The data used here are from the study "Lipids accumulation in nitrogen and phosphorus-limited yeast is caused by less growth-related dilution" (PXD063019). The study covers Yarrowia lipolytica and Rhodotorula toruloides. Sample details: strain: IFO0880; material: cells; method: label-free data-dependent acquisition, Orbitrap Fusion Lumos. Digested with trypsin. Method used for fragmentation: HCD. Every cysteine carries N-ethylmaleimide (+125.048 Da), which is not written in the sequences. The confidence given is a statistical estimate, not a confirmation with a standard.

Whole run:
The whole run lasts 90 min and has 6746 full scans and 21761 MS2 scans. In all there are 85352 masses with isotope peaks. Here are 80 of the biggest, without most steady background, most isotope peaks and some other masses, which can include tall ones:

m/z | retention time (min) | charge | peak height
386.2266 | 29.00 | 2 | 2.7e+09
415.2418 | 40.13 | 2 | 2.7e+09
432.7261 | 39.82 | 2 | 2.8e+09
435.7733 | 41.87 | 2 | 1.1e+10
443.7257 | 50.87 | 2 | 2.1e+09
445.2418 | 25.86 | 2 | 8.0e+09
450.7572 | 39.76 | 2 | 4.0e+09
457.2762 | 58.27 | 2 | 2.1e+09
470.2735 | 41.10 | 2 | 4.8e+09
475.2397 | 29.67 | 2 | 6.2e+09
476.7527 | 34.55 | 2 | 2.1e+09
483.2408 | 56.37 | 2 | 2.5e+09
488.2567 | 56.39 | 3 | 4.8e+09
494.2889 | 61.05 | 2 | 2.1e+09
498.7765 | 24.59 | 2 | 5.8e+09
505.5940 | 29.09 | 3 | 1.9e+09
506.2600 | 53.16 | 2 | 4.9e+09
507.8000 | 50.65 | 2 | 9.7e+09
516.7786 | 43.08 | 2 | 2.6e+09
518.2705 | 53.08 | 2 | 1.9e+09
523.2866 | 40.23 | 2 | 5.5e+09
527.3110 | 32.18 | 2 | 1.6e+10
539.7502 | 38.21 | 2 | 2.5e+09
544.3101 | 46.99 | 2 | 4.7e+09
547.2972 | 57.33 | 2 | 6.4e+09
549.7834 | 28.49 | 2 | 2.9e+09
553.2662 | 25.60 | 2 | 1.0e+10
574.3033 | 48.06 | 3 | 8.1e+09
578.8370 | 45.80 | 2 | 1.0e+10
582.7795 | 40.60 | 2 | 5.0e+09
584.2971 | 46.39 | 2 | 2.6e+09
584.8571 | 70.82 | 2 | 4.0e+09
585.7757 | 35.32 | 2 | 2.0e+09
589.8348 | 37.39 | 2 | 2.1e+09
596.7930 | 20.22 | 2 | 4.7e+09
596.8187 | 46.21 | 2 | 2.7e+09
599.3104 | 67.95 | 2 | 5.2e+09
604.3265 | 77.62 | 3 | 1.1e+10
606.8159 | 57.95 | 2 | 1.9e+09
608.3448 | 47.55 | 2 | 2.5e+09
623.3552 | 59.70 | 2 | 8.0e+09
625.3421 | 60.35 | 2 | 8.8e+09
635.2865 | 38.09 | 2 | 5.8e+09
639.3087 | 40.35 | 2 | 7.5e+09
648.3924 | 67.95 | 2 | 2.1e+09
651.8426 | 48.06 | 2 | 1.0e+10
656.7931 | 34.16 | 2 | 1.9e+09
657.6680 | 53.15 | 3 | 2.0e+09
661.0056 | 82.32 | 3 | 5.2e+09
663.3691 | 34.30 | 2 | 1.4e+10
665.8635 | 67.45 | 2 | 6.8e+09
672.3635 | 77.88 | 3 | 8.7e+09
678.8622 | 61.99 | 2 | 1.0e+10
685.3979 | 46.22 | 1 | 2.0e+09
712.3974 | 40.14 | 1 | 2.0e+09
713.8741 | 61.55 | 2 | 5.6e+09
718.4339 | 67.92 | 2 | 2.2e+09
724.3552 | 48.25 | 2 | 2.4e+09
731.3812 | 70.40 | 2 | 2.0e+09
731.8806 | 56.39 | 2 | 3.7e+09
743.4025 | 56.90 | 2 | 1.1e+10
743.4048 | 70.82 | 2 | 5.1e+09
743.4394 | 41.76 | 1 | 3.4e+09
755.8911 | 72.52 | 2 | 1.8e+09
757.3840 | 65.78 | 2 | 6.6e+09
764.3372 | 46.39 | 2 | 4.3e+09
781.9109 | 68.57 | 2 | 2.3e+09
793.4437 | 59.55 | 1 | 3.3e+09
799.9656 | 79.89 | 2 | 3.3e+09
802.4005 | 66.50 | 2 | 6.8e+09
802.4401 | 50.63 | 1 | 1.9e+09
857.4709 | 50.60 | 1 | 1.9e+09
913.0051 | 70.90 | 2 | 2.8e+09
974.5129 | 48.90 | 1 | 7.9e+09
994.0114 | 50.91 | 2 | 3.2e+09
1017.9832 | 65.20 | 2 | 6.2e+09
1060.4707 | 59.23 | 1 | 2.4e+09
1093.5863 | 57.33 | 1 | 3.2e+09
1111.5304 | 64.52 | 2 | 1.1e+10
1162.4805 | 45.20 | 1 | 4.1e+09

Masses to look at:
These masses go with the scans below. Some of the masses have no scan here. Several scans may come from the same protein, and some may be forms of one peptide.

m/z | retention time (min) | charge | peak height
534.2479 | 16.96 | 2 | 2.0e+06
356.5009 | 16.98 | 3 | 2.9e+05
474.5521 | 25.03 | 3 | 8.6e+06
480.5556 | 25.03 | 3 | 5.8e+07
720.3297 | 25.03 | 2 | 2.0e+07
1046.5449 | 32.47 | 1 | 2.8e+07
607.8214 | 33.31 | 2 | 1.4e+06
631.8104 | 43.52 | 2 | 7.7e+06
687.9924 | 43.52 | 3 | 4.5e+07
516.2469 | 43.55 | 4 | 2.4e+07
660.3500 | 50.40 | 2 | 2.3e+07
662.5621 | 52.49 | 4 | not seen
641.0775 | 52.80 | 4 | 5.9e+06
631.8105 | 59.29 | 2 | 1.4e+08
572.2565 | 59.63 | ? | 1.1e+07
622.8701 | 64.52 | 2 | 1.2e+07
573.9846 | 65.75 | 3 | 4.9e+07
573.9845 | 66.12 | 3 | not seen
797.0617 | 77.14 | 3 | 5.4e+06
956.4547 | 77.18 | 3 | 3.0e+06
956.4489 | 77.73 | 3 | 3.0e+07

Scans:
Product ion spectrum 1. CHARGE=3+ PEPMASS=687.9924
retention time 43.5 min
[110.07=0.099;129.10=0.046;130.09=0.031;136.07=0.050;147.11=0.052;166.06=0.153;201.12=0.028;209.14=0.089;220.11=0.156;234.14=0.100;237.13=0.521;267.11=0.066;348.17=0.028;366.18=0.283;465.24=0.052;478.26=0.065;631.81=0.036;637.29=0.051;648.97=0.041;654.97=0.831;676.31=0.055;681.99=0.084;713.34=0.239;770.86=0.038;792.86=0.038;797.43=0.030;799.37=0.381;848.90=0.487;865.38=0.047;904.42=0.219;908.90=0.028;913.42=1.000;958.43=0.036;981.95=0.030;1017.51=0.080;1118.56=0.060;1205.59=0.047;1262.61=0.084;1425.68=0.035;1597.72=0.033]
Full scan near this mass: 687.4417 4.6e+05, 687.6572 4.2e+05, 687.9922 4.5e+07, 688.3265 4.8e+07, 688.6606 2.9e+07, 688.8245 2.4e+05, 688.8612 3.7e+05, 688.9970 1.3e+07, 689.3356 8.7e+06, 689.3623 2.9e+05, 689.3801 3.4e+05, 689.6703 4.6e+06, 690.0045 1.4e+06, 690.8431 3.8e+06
Assignments: 147.11 [y1 +K], 234.14 [y2 +S], 478.26 [y4 +PF], 797.43 [y6 +RY], 1017.51 [y8 +GY], 1118.56 [y9 +T], 1205.59 [y10 +S], 1262.61 [y11 +G], 631.81 [y11^2], 1425.68 [y12 +Y], 713.34 [y12^2], 770.86 [y13^2 +D], 1597.72 [y14 +G], 799.37 [y14^2], 848.90 [y15^2 +V], 913.42 [y16^2 +E], 981.95 [y17^2 +H], 654.97 [y17^3], 237.13 [b2 +VH], 366.18 [b3 +E], 465.24 [b4 +V], 637.29 [b6 +GD], 792.86 [b14^2], 958.43 [b17^2 +PFS], 129.10 [y1-H2O], 130.09 [y1-NH3], 904.42 [y16-H2O^2], 348.17 [b3-H2O], 209.14 [a2], 681.99 [parent-H2O^3], 267.11 [int. HE], 110.07 [immonium H], 136.07 [immonium Y]
Sequence: VHEVGDYGSTGYRYPFSK (confidence 99%)

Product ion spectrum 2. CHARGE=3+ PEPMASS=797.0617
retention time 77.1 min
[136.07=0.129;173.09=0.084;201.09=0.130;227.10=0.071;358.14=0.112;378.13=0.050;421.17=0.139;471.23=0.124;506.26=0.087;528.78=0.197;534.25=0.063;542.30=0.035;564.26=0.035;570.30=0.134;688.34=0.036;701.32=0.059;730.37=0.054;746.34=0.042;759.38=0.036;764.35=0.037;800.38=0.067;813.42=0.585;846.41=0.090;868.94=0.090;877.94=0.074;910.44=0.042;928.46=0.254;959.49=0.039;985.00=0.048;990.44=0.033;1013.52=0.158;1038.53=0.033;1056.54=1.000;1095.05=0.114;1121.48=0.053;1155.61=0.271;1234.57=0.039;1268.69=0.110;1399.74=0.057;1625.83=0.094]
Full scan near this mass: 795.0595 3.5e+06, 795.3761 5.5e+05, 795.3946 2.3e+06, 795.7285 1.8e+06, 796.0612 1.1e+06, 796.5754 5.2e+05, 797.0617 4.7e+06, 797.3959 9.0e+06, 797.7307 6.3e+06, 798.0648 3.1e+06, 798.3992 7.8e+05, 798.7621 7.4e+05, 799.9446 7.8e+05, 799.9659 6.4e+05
Assignments: 688.34 [y6], 759.38 [y7 +A], 846.41 [y8 +S], 959.49 [y9 +I], 1056.54 [y10 +P], 528.78 [y10^2], 1155.61 [y11 +V], 1268.69 [y12 +I], 1399.74 [y13 +M], 1625.83 [y15 +PE], 813.42 [y15^2], 877.94 [y16^2 +E], 928.46 [y17^2 +T], 985.00 [y18^2 +I], 1013.52 [y19^2 +G], 1095.05 [y20^2 +Y], 730.37 [y20^3], 201.09 [b2 +AE], 421.17 [b4 +YG], 534.25 [b5 +I], 764.35 [b7 +TE], 990.44 [b9 +PE], 1121.48 [b10 +M], 1234.57 [b11 +I], 1038.53 [y10-H2O], 868.94 [y16-H2O^2], 746.34 [b7-H2O], 173.09 [a2], 506.26 [a5], 227.10 [int. EP], 358.14 [int. PEM], 471.23 [int. PEMI], 570.30 [int. PEMIV], 136.07 [immonium Y]
Sequence: AEYGITEPEMIVPISAHAAFDK (confidence 99%)

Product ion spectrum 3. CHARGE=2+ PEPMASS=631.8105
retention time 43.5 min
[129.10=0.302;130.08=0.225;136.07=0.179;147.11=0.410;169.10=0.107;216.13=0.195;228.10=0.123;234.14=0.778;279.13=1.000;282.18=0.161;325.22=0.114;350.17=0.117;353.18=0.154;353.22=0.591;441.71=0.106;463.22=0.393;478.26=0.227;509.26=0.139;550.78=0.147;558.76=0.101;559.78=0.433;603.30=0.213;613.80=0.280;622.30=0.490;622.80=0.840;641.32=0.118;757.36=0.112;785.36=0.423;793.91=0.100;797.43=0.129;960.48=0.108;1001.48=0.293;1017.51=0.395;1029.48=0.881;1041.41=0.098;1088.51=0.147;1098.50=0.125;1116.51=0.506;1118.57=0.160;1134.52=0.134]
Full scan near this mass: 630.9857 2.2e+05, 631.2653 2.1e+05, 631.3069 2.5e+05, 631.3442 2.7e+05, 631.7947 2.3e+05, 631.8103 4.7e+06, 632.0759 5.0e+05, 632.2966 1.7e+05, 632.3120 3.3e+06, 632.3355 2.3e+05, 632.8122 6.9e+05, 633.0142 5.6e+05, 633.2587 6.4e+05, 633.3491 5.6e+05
Relative to scan 1, the neutral mass is about 799.35 Da lighter. The two peak together, so the shorter may have broken off the longer in the ion source. Shared peaks include scan 1's y1, y2, y4, y6, y8 and y9. Shifted by that mass, divided by the ion's charge: scan 1's b17^2 to 558.76 (b10^2 here).
Assignments: 147.11 [y1 +K], 234.14 [y2 +S], 478.26 [y4 +PF], 641.32 [y5 +Y], 797.43 [y6 +R], 960.48 [y7 +Y], 1017.51 [y8 +G], 509.26 [y8^2], 1118.57 [y9 +T], 559.78 [y9^2], 603.30 [y10^2 +S], 622.30 [b6], 785.36 [b7 +Y], 441.71 [b8^2 +P], 1029.48 [b9 +F], 1116.51 [b10 +S], 558.76 [b10^2], 129.10 [y1-H2O], 130.08 [y1-NH3], 216.13 [y2-H2O], 550.78 [y9-H2O^2], 228.10 [b3-H2O], 1098.50 [b10-H2O], 757.36 [a7], 1001.48 [a9], 1088.51 [a10], 622.80 [parent-H2O^2], 136.07 [immonium Y]
Sequence: GSTGYRYPFSK (confidence 99%)

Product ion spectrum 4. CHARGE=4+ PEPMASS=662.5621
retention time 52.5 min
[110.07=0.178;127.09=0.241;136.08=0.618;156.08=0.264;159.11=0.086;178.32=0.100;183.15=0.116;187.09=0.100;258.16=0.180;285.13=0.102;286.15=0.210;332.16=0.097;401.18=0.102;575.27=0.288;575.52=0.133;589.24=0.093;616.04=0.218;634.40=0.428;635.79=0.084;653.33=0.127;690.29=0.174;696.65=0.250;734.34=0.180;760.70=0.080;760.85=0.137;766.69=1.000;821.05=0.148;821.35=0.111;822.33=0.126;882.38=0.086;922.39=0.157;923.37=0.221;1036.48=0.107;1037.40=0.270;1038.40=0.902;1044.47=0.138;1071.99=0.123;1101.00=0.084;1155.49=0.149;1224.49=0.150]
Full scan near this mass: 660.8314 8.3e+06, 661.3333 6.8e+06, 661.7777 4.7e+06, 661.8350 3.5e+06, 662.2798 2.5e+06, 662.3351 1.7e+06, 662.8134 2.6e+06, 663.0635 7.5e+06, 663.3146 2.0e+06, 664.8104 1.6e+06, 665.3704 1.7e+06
Assignments: 156.08 [y1 +H], 882.38 [y8], 635.79 [y12^2], 760.85 [y14^2 +HL], 1044.47 [y19^2], 696.65 [y19^3], 1101.00 [y20^2 +I], 766.69 [y21^3 +P], 575.27 [y21^4], 821.05 [y22^3 +Y], 616.04 [y22^4], 734.34 [b20^3], 332.16 [b3-H2O], 159.11 [a2], 110.07 [immonium H], 136.08 [immonium Y], 575.52 [y21^4+i]
Sequence: VSYPIDESHVHLGPPHSSNFGYAH (confidence 90%)

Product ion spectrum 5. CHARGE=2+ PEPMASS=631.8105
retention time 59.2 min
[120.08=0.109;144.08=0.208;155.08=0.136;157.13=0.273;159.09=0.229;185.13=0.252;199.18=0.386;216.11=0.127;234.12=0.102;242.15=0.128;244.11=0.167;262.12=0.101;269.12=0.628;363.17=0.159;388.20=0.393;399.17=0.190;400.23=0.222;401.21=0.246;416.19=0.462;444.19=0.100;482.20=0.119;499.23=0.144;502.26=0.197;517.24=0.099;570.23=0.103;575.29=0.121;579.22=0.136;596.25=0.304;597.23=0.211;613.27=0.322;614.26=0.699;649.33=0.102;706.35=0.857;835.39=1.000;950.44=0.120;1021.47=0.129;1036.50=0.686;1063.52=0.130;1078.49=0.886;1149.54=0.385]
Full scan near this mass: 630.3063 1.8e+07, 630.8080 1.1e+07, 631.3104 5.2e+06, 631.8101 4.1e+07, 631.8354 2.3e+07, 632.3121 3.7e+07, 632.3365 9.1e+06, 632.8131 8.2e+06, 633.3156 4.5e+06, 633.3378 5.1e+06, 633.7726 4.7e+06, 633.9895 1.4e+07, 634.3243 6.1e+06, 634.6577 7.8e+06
Assignments: 401.21 [y3 +PER], 502.26 [y4 +T], 649.33 [y5 +F], 706.35 [y6 +G], 835.39 [y7 +E], 1021.47 [y8 +W], 1078.49 [y9 +G], 1149.54 [y10 +A], 185.13 [b2 +IA], 242.15 [b3 +G], 157.13 [a2], 216.11 [int. GW-CO], 244.11 [int. GW], 444.19 [int. AGWE], 120.08 [immonium F], 159.09 [immonium W]
Sequence: IAGWEGFTPER (confidence 99%)

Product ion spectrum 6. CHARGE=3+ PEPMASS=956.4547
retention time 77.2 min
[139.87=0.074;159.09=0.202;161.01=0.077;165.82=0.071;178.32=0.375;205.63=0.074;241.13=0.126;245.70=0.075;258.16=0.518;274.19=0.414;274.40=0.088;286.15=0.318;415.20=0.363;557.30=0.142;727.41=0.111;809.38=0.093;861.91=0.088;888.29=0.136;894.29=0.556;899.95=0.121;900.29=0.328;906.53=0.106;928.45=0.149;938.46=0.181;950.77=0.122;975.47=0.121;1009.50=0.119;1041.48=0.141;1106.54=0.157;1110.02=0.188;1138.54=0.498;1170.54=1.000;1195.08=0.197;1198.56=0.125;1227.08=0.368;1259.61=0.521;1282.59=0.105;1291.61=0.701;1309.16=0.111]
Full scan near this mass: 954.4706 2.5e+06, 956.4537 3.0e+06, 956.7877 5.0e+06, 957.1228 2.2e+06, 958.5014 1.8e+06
Assignments: 274.19 [y2 +VR], 557.30 [y5 +PAD], 727.41 [y7 +GL], 1041.48 [y18^2], 1170.54 [y21^2 +GNS], 1227.08 [y22^2 +I], 1291.61 [y23^2 +E], 286.15 [b2 +WV], 415.20 [b3 +E], 938.46 [y16-H2O^2], 1009.50 [y18-CH4SO^2], 1138.54 [y21-CH4SO^2], 1195.08 [y22-CH4SO^2], 1282.59 [y23-H2O^2], 1259.61 [b11-H2O], 258.16 [a2], 950.77 [parent-NH3^3], 159.09 [immonium W]
Sequence: WVEIGNSGMFRPEM(+15.99)LETM(+15.99)GLPADVR (confidence 55%); or WVEIGNSGM(+15.99)FRPEMLETM(+15.99)GLPADVR (confidence 25%); or WVEIGNSGM(+15.99)FRPEM(+15.99)LETMGLPADVR (confidence 10%)
Positional isomers that this scan does not fully resolve.

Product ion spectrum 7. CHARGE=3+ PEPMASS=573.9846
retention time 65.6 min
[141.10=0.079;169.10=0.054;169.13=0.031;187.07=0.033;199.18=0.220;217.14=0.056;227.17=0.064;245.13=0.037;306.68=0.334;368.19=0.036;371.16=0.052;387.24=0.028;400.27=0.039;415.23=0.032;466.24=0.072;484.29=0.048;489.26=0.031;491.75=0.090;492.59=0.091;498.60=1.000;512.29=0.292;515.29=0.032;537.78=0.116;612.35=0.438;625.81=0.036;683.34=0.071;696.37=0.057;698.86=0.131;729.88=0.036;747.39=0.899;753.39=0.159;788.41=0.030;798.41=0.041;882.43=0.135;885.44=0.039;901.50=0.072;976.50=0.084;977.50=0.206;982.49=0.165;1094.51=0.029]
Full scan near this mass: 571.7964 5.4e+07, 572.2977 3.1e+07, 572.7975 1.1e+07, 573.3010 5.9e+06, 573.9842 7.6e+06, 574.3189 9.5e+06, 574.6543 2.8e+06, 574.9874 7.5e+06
Assignments: 400.27 [y3 +RPK], 515.29 [y4 +D], 612.35 [y5 +P], 306.68 [y5^2], 798.41 [y7 +GE], 885.44 [y8 +S], 982.49 [y9 +P], 491.75 [y9^2], 698.86 [y13^2], 466.24 [y13^3], 747.39 [y14^2 +P], 498.60 [y14^3], 227.17 [b2 +LI], 199.18 [a2], 187.07 [int. GE], 245.13 [int. PF], 371.16 [int. PSGE], 415.23 [int. PFGI], 512.29 [int. PPFGI]
Sequence: LIPPFGIPSGEPDRPK (confidence 99%)

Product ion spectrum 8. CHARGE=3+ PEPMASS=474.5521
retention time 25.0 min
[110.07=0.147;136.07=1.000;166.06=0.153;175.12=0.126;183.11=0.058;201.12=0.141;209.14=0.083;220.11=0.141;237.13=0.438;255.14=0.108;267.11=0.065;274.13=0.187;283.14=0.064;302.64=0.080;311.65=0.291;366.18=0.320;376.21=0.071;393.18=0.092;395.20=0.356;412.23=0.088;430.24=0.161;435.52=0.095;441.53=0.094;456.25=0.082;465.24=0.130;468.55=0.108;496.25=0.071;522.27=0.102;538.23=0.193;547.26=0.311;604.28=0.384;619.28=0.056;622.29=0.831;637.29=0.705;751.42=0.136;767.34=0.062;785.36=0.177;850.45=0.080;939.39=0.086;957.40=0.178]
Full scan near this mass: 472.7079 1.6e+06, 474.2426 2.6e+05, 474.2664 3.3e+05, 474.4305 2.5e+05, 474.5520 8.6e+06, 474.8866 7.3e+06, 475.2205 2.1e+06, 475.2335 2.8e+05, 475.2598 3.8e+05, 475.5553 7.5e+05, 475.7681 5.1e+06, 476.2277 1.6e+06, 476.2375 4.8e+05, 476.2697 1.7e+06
Relative to scan 1, this peptide measures about 640.32 Da lighter. The peaks in common include that scan's b2, b3, b4 and b6. Moved by the same mass, divided by the ion's charge: scan 1's y11 to 622.29 (y6 here), y11^2 to 311.65 (y6^2 here), y12 to 785.36 (y7 here), y12^2 to 393.18 (y7^2 here), y14 to 957.40 (y9 here).
Assignments: 175.12 [y1 +R], 395.20 [y3 +GY], 496.25 [y4 +T], 283.14 [y5^2 +S(-18.01)], 622.29 [y6 +G], 311.65 [y6^2], 785.36 [y7 +Y], 393.18 [y7^2], 957.40 [y9 +GD], 441.53 [y12^3 +HEV], 237.13 [b2 +VH], 366.18 [b3 +E], 465.24 [b4 +V], 522.27 [b5 +G], 637.29 [b6 +D], 547.26 [y5-H2O], 274.13 [y5-H2O^2], 604.28 [y6-H2O], 302.64 [y6-H2O^2], 767.34 [y7-H2O], 939.39 [y9-H2O], 619.28 [b6-H2O], 209.14 [a2], 468.55 [parent-H2O^3], 267.11 [int. HE], 110.07 [immonium H], 136.07 [immonium Y]
Sequence: VHEVGDYGS(-18.01)TGYR (confidence 80%); or VHEVGDYGST(-18.01)GYR (confidence 5%)
Positional isomers that this scan does not fully resolve.

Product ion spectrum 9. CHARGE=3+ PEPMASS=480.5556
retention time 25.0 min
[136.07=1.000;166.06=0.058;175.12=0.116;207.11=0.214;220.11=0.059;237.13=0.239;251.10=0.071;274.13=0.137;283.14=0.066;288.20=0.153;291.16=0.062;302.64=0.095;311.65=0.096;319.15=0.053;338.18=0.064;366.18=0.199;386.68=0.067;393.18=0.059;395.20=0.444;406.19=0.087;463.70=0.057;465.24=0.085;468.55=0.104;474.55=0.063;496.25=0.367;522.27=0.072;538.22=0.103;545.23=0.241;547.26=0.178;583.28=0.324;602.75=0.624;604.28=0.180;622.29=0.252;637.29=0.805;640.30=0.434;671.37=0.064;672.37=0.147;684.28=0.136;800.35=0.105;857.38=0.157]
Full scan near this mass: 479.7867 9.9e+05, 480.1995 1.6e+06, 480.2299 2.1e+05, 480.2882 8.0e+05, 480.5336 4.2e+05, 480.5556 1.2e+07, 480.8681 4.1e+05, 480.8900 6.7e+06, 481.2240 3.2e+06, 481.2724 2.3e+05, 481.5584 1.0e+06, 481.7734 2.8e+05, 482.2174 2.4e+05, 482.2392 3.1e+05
Against scan 1, the neutral mass is about 622.31 Da lighter. The peaks in common include that scan's b2, b3, b4 and b6. Shifted by that mass: that scan's y6 to 175.12 (y1 here), y8 to 395.20 (y3 here), y9 to 496.25 (y4 here), y10 to 583.28 (y5 here), y11 to 640.30 (y6 here).
Assignments: 175.12 [y1 +R], 338.18 [y2 +Y], 395.20 [y3 +G], 496.25 [y4 +T], 583.28 [y5 +S], 640.30 [y6 +G], 237.13 [b2 +VH], 366.18 [b3 +E], 465.24 [b4 +V], 522.27 [b5 +G], 637.29 [b6 +D], 319.15 [b6^2], 800.35 [b7 +Y], 857.38 [b8 +G], 283.14 [y5-H2O^2], 622.29 [y6-H2O], 311.65 [y6-H2O^2], 393.18 [y7-H2O^2], 463.70 [b9-H2O^2], 474.55 [parent-H2O^3], 136.07 [immonium Y]
Sequence: VHEVGDYGSTGYR (confidence 99%)

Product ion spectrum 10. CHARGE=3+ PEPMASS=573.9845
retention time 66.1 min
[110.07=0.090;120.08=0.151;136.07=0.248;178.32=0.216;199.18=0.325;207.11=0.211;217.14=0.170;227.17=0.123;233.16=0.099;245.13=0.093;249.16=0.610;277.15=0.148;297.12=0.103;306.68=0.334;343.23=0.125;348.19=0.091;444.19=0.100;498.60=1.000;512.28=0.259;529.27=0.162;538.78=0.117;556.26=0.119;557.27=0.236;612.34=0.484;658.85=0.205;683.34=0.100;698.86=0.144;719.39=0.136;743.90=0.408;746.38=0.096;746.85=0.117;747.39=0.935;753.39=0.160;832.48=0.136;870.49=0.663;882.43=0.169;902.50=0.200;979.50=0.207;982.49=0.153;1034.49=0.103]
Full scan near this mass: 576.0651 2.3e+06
Same precursor as scan 7. Shared peaks include scan 7's b2, y5, y5^2, y9, y13^2, y14^2 and y14^3.
Assignments: 612.34 [y5], 306.68 [y5^2], 982.49 [y9], 698.86 [y13^2], 747.39 [y14^2 +P], 498.60 [y14^3], 227.17 [b2 +LI], 199.18 [a2], 512.28 [int. PPFGI], 120.08 [immonium F]
Sequence: LIPPFGIPSGEPDRPK (confidence 90%)

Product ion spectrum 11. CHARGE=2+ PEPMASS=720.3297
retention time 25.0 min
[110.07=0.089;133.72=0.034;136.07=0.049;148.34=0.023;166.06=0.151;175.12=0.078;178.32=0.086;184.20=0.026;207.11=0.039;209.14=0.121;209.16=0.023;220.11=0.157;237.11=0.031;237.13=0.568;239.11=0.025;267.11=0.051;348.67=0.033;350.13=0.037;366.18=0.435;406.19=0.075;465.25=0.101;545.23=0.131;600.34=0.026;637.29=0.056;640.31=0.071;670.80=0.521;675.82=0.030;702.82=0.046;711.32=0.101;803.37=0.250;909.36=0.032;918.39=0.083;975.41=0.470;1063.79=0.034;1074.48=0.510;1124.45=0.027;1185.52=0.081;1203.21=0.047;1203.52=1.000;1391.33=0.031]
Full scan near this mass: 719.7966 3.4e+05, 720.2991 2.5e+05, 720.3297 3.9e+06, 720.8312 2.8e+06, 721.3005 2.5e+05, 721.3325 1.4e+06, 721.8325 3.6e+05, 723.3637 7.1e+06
Same neutral mass as scan 9, in a different charge state and at about the same time. Shared peaks include scan 9's b2, b3, b4, b6, y1 and y6.
Assignments: 175.12 [y1 +R], 640.31 [y6], 803.37 [y7 +Y], 918.39 [y8 +D], 975.41 [y9 +G], 1074.48 [y10 +V], 1203.52 [y11 +E], 670.80 [y12^2 +H], 237.13 [b2 +VH], 366.18 [b3 +E], 465.25 [b4 +V], 637.29 [b6 +GD], 1185.52 [y11-H2O], 209.14 [a2], 711.32 [parent-H2O^2], 239.11 [int. HE-CO], 267.11 [int. HE], 110.07 [immonium H], 136.07 [immonium Y]
Sequence: VHEVGDYGSTGYR (confidence 99%)

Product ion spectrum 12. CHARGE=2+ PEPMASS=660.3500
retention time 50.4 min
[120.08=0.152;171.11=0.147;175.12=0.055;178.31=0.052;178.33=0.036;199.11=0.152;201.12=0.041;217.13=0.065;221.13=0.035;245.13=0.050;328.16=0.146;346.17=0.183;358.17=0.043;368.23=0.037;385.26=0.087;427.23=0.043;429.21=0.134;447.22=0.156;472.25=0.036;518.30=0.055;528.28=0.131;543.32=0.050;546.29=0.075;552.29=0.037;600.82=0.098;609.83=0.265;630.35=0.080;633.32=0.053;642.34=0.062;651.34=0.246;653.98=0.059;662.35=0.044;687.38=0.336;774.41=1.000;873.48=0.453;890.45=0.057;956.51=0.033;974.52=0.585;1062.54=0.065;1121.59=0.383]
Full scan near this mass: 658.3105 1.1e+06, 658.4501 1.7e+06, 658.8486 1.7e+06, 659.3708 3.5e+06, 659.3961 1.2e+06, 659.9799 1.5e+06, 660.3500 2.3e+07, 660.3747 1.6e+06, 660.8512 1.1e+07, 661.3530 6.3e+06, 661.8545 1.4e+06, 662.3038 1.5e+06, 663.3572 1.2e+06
Assignments: 175.12 [y1 +R], 385.26 [y3 +PL], 543.32 [y5 +GT], 630.35 [y6 +S], 687.38 [y7 +G], 774.41 [y8 +S], 873.48 [y9 +V], 974.52 [y10 +T], 1121.59 [y11 +F], 609.83 [y12^2 +P], 199.11 [b2 +TP], 346.17 [b3 +F], 447.22 [b4 +T], 546.29 [b5 +V], 633.32 [b6 +S], 368.23 [y3-NH3], 956.51 [y10-H2O], 552.29 [y11-H2O^2], 600.82 [y12-H2O^2], 328.16 [b3-H2O], 429.21 [b4-H2O], 528.28 [b5-H2O], 171.11 [a2], 518.30 [a5], 651.34 [parent-H2O^2], 201.12 [int. TV], 217.13 [int. PF-CO], 245.13 [int. PF], 120.08 [immonium F]
Sequence: TPFTVSGSGTPLR (confidence 99%)

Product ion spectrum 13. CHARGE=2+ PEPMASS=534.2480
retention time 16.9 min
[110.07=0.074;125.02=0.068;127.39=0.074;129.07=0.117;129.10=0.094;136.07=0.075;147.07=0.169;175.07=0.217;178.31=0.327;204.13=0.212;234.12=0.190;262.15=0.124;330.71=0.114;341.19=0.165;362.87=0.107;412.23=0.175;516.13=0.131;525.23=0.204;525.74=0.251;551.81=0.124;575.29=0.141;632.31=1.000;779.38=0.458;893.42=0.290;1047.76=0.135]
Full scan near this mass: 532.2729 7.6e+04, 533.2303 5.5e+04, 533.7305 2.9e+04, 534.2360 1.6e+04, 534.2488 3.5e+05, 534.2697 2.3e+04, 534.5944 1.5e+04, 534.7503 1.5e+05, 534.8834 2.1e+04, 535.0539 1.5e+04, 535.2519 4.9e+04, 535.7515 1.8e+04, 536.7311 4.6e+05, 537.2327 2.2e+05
Assignments: 204.13 [y2 +GK], 341.19 [y3 +H], 412.23 [y4 +A], 575.29 [y5 +Y], 632.31 [y6 +G], 779.38 [y7 +F], 893.42 [y8 +N], 175.07 [b2 +SS], 129.10 [y1-H2O], 147.07 [a2], 525.74 [parent-NH3^2], 110.07 [immonium H], 136.07 [immonium Y]
Sequence: SSNFGYAHGK (confidence 99%)

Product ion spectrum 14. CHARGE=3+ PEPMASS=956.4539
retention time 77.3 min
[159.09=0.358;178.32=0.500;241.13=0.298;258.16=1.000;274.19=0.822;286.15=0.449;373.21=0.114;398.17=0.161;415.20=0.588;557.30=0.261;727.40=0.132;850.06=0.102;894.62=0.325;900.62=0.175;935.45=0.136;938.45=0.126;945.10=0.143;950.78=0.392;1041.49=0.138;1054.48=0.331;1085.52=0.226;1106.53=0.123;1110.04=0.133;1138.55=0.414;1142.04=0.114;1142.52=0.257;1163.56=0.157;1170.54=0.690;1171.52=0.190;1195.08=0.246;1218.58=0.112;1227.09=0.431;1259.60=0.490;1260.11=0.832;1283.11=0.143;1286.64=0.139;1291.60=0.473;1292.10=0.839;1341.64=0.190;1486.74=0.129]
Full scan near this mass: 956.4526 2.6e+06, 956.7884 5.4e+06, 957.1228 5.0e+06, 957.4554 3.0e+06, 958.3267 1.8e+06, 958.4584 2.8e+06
Assignments: 274.19 [y2 +VR], 557.30 [y5 +PAD], 727.40 [y7 +GL], 1041.49 [y18^2], 1142.04 [y20^2 +NS], 1170.54 [y21^2 +G], 1227.09 [y22^2 +I], 1291.60 [y23^2 +E], 286.15 [b2 +WV], 415.20 [b3 +E], 938.45 [y16-H2O^2], 1138.55 [y21-CH4SO^2], 1195.08 [y22-CH4SO^2], 1218.58 [y22-NH3^2], 1259.60 [b11-H2O], 258.16 [a2], 950.78 [parent-NH3^3], 159.09 [immonium W], 1292.10 [y23^2+i]
Sequence: WVEIGNSGMFRPEM(+15.99)LETM(+15.99)GLPADVR (confidence 55%); or WVEIGNSGM(+15.99)FRPEMLETM(+15.99)GLPADVR (confidence 20%); or WVEIGNSGM(+15.99)FRPEM(+15.99)LETMGLPADVR (confidence 15%)
Positional isomers that this scan does not fully resolve.

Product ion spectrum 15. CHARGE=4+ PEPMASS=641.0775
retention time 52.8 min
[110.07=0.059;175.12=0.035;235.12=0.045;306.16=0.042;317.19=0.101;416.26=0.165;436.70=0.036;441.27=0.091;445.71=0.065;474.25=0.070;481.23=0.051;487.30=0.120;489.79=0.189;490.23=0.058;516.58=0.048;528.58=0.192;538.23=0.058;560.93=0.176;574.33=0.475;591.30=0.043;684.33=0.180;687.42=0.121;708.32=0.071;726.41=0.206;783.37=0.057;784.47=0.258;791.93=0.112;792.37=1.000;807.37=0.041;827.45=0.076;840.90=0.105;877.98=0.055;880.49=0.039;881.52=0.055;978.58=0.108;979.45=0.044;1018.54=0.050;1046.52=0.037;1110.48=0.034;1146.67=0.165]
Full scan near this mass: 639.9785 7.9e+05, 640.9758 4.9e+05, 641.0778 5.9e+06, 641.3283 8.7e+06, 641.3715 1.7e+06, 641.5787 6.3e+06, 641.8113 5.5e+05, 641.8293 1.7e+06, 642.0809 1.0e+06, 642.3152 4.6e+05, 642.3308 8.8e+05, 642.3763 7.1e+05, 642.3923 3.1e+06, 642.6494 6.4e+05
Assignments: 175.12 [y1 +R], 317.19 [y3 +AA], 416.26 [y4 +V], 487.30 [y5 +A], 574.33 [y6 +S], 687.42 [y7 +L], 784.47 [y8 +P], 881.52 [y9 +P], 441.27 [y9^2], 978.58 [y10 +P], 489.79 [y10^2], 1146.67 [y12 +PA], 726.41 [y15^2 +PAH], 791.93 [y16^2 +M], 827.45 [y17^2 +A], 877.98 [y18^2 +T], 538.23 [b5], 807.37 [b8 +PAT], 979.45 [b10 +TA], 490.23 [b10^2], 1110.48 [b11 +M], 708.32 [b14^2 +PAH], 792.37 [b16^2 +PA], 528.58 [b16^3], 840.90 [b17^2 +P], 560.93 [b17^3], 445.71 [b9-H2O^2], 481.23 [b10-H2O^2], 783.37 [b16-H2O^2], 235.12 [int. PH], 306.16 [int. PAH], 474.25 [int. PAHPA], 110.07 [immonium H]
Sequence: TDPHSPATTAMPAHPAPPPLSAVAAR (confidence 99%)

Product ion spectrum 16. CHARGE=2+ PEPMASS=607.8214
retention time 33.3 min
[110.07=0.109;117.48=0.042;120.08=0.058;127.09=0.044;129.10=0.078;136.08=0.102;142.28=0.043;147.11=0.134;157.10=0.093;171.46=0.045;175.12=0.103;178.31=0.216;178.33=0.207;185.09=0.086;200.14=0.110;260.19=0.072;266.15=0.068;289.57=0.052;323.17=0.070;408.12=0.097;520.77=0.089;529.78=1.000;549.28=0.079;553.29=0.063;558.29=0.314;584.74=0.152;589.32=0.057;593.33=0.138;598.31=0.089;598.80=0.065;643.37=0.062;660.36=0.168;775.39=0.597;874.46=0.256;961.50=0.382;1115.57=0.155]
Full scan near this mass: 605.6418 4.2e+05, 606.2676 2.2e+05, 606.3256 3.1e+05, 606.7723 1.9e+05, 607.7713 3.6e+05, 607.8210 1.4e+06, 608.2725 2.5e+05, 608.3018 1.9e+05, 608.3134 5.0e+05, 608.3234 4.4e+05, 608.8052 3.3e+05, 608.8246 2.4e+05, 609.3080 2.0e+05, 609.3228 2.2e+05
Assignments: 147.11 [y1 +K], 260.19 [y2 +L], 660.36 [y6], 775.39 [y7 +D], 874.46 [y8 +V], 961.50 [y9 +S], 529.78 [y10^2 +P], 1115.57 [y11 +G], 558.29 [y11^2], 157.10 [b2 +VG], 520.77 [y10-H2O^2], 549.28 [y11-H2O^2], 323.17 [b4-H2O], 129.10 [a2], 185.09 [int. PS]
Sequence: VGPSVDSQNALK (confidence 99%)

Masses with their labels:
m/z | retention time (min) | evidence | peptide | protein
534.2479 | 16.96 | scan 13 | SSNFGYAHGK | GDP-L-fucose synthase (A0A0K3CQT2)
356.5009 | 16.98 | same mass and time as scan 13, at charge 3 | SSNFGYAHGK | GDP-L-fucose synthase (A0A0K3CQT2)
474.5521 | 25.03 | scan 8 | VHEVGDYGS(-18.01)TGYR (site uncertain) | phenylalanine--tRNA ligase (A0A0K3CE56)
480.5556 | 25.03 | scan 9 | VHEVGDYGSTGYR | phenylalanine--tRNA ligase (A0A0K3CE56)
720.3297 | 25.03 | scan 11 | VHEVGDYGSTGYR | phenylalanine--tRNA ligase (A0A0K3CE56)
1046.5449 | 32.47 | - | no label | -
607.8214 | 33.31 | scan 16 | VGPSVDSQNALK | phenylalanine--tRNA ligase (A0A0K3CE56)
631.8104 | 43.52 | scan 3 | GSTGYRYPFSK | phenylalanine--tRNA ligase (A0A0K3CE56)
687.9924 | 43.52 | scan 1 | VHEVGDYGSTGYRYPFSK | phenylalanine--tRNA ligase (A0A0K3CE56)
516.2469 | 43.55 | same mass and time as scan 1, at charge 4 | VHEVGDYGSTGYRYPFSK | phenylalanine--tRNA ligase (A0A0K3CE56)
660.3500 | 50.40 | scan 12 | TPFTVSGSGTPLR | GDP-L-fucose synthase (A0A0K3CQT2)
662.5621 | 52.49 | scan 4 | VSYPIDESHVHLGPPHSSNFGYAH | GDP-L-fucose synthase (A0A0K3CQT2)
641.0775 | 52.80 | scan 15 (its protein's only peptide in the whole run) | TDPHSPATTAMPAHPAPPPLSAVAAR | Uncharacterized protein (A0A2T0A2T5) (rests on one peptide)
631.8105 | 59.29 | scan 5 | IAGWEGFTPER | Chalcone-flavanone isomerase-domain containing protein (A0A0K3CH23)
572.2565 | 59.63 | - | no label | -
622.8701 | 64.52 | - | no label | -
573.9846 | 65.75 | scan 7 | LIPPFGIPSGEPDRPK | Chalcone-flavanone isomerase-domain containing protein (A0A0K3CH23)
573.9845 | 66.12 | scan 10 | LIPPFGIPSGEPDRPK | Chalcone-flavanone isomerase-domain containing protein (A0A0K3CH23)
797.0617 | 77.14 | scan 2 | AEYGITEPEMIVPISAHAAFDK | sphinganine-1-phosphate aldolase (A0A061B0X5)
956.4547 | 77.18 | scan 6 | WVEIGNSGMFRPEM(+15.99)LETM(+15.99)GLPADVR (site uncertain) | phenylalanine--tRNA ligase (A0A0K3CE56)
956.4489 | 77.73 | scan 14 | WVEIGNSGMFRPEM(+15.99)LETM(+15.99)GLPADVR (site uncertain) | phenylalanine--tRNA ligase (A0A0K3CE56)

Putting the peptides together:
- Scans 1, 3, 6, 8, 9, 11, 14 and 16: 5 peptides of phenylalanine--tRNA ligase (FGENESH: predicted gene_2.491, A0A0K3CE56). These scans cover residues 55-66, 327-344 and 458-482 of its 524 residues.
- Scans 4, 12 and 13: 3 peptides of GDP-L-fucose synthase (FGENESH: predicted gene_10.264, A0A0K3CQT2). These scans cover residues 127-152 and 208-220 of its 333 residues.
- Scans 5, 7 and 10: 2 peptides of Chalcone-flavanone isomerase-domain containing protein (FGENESH: predicted gene_9.221, A0A0K3CH23). These scans cover residues 141-167 of its 322 residues.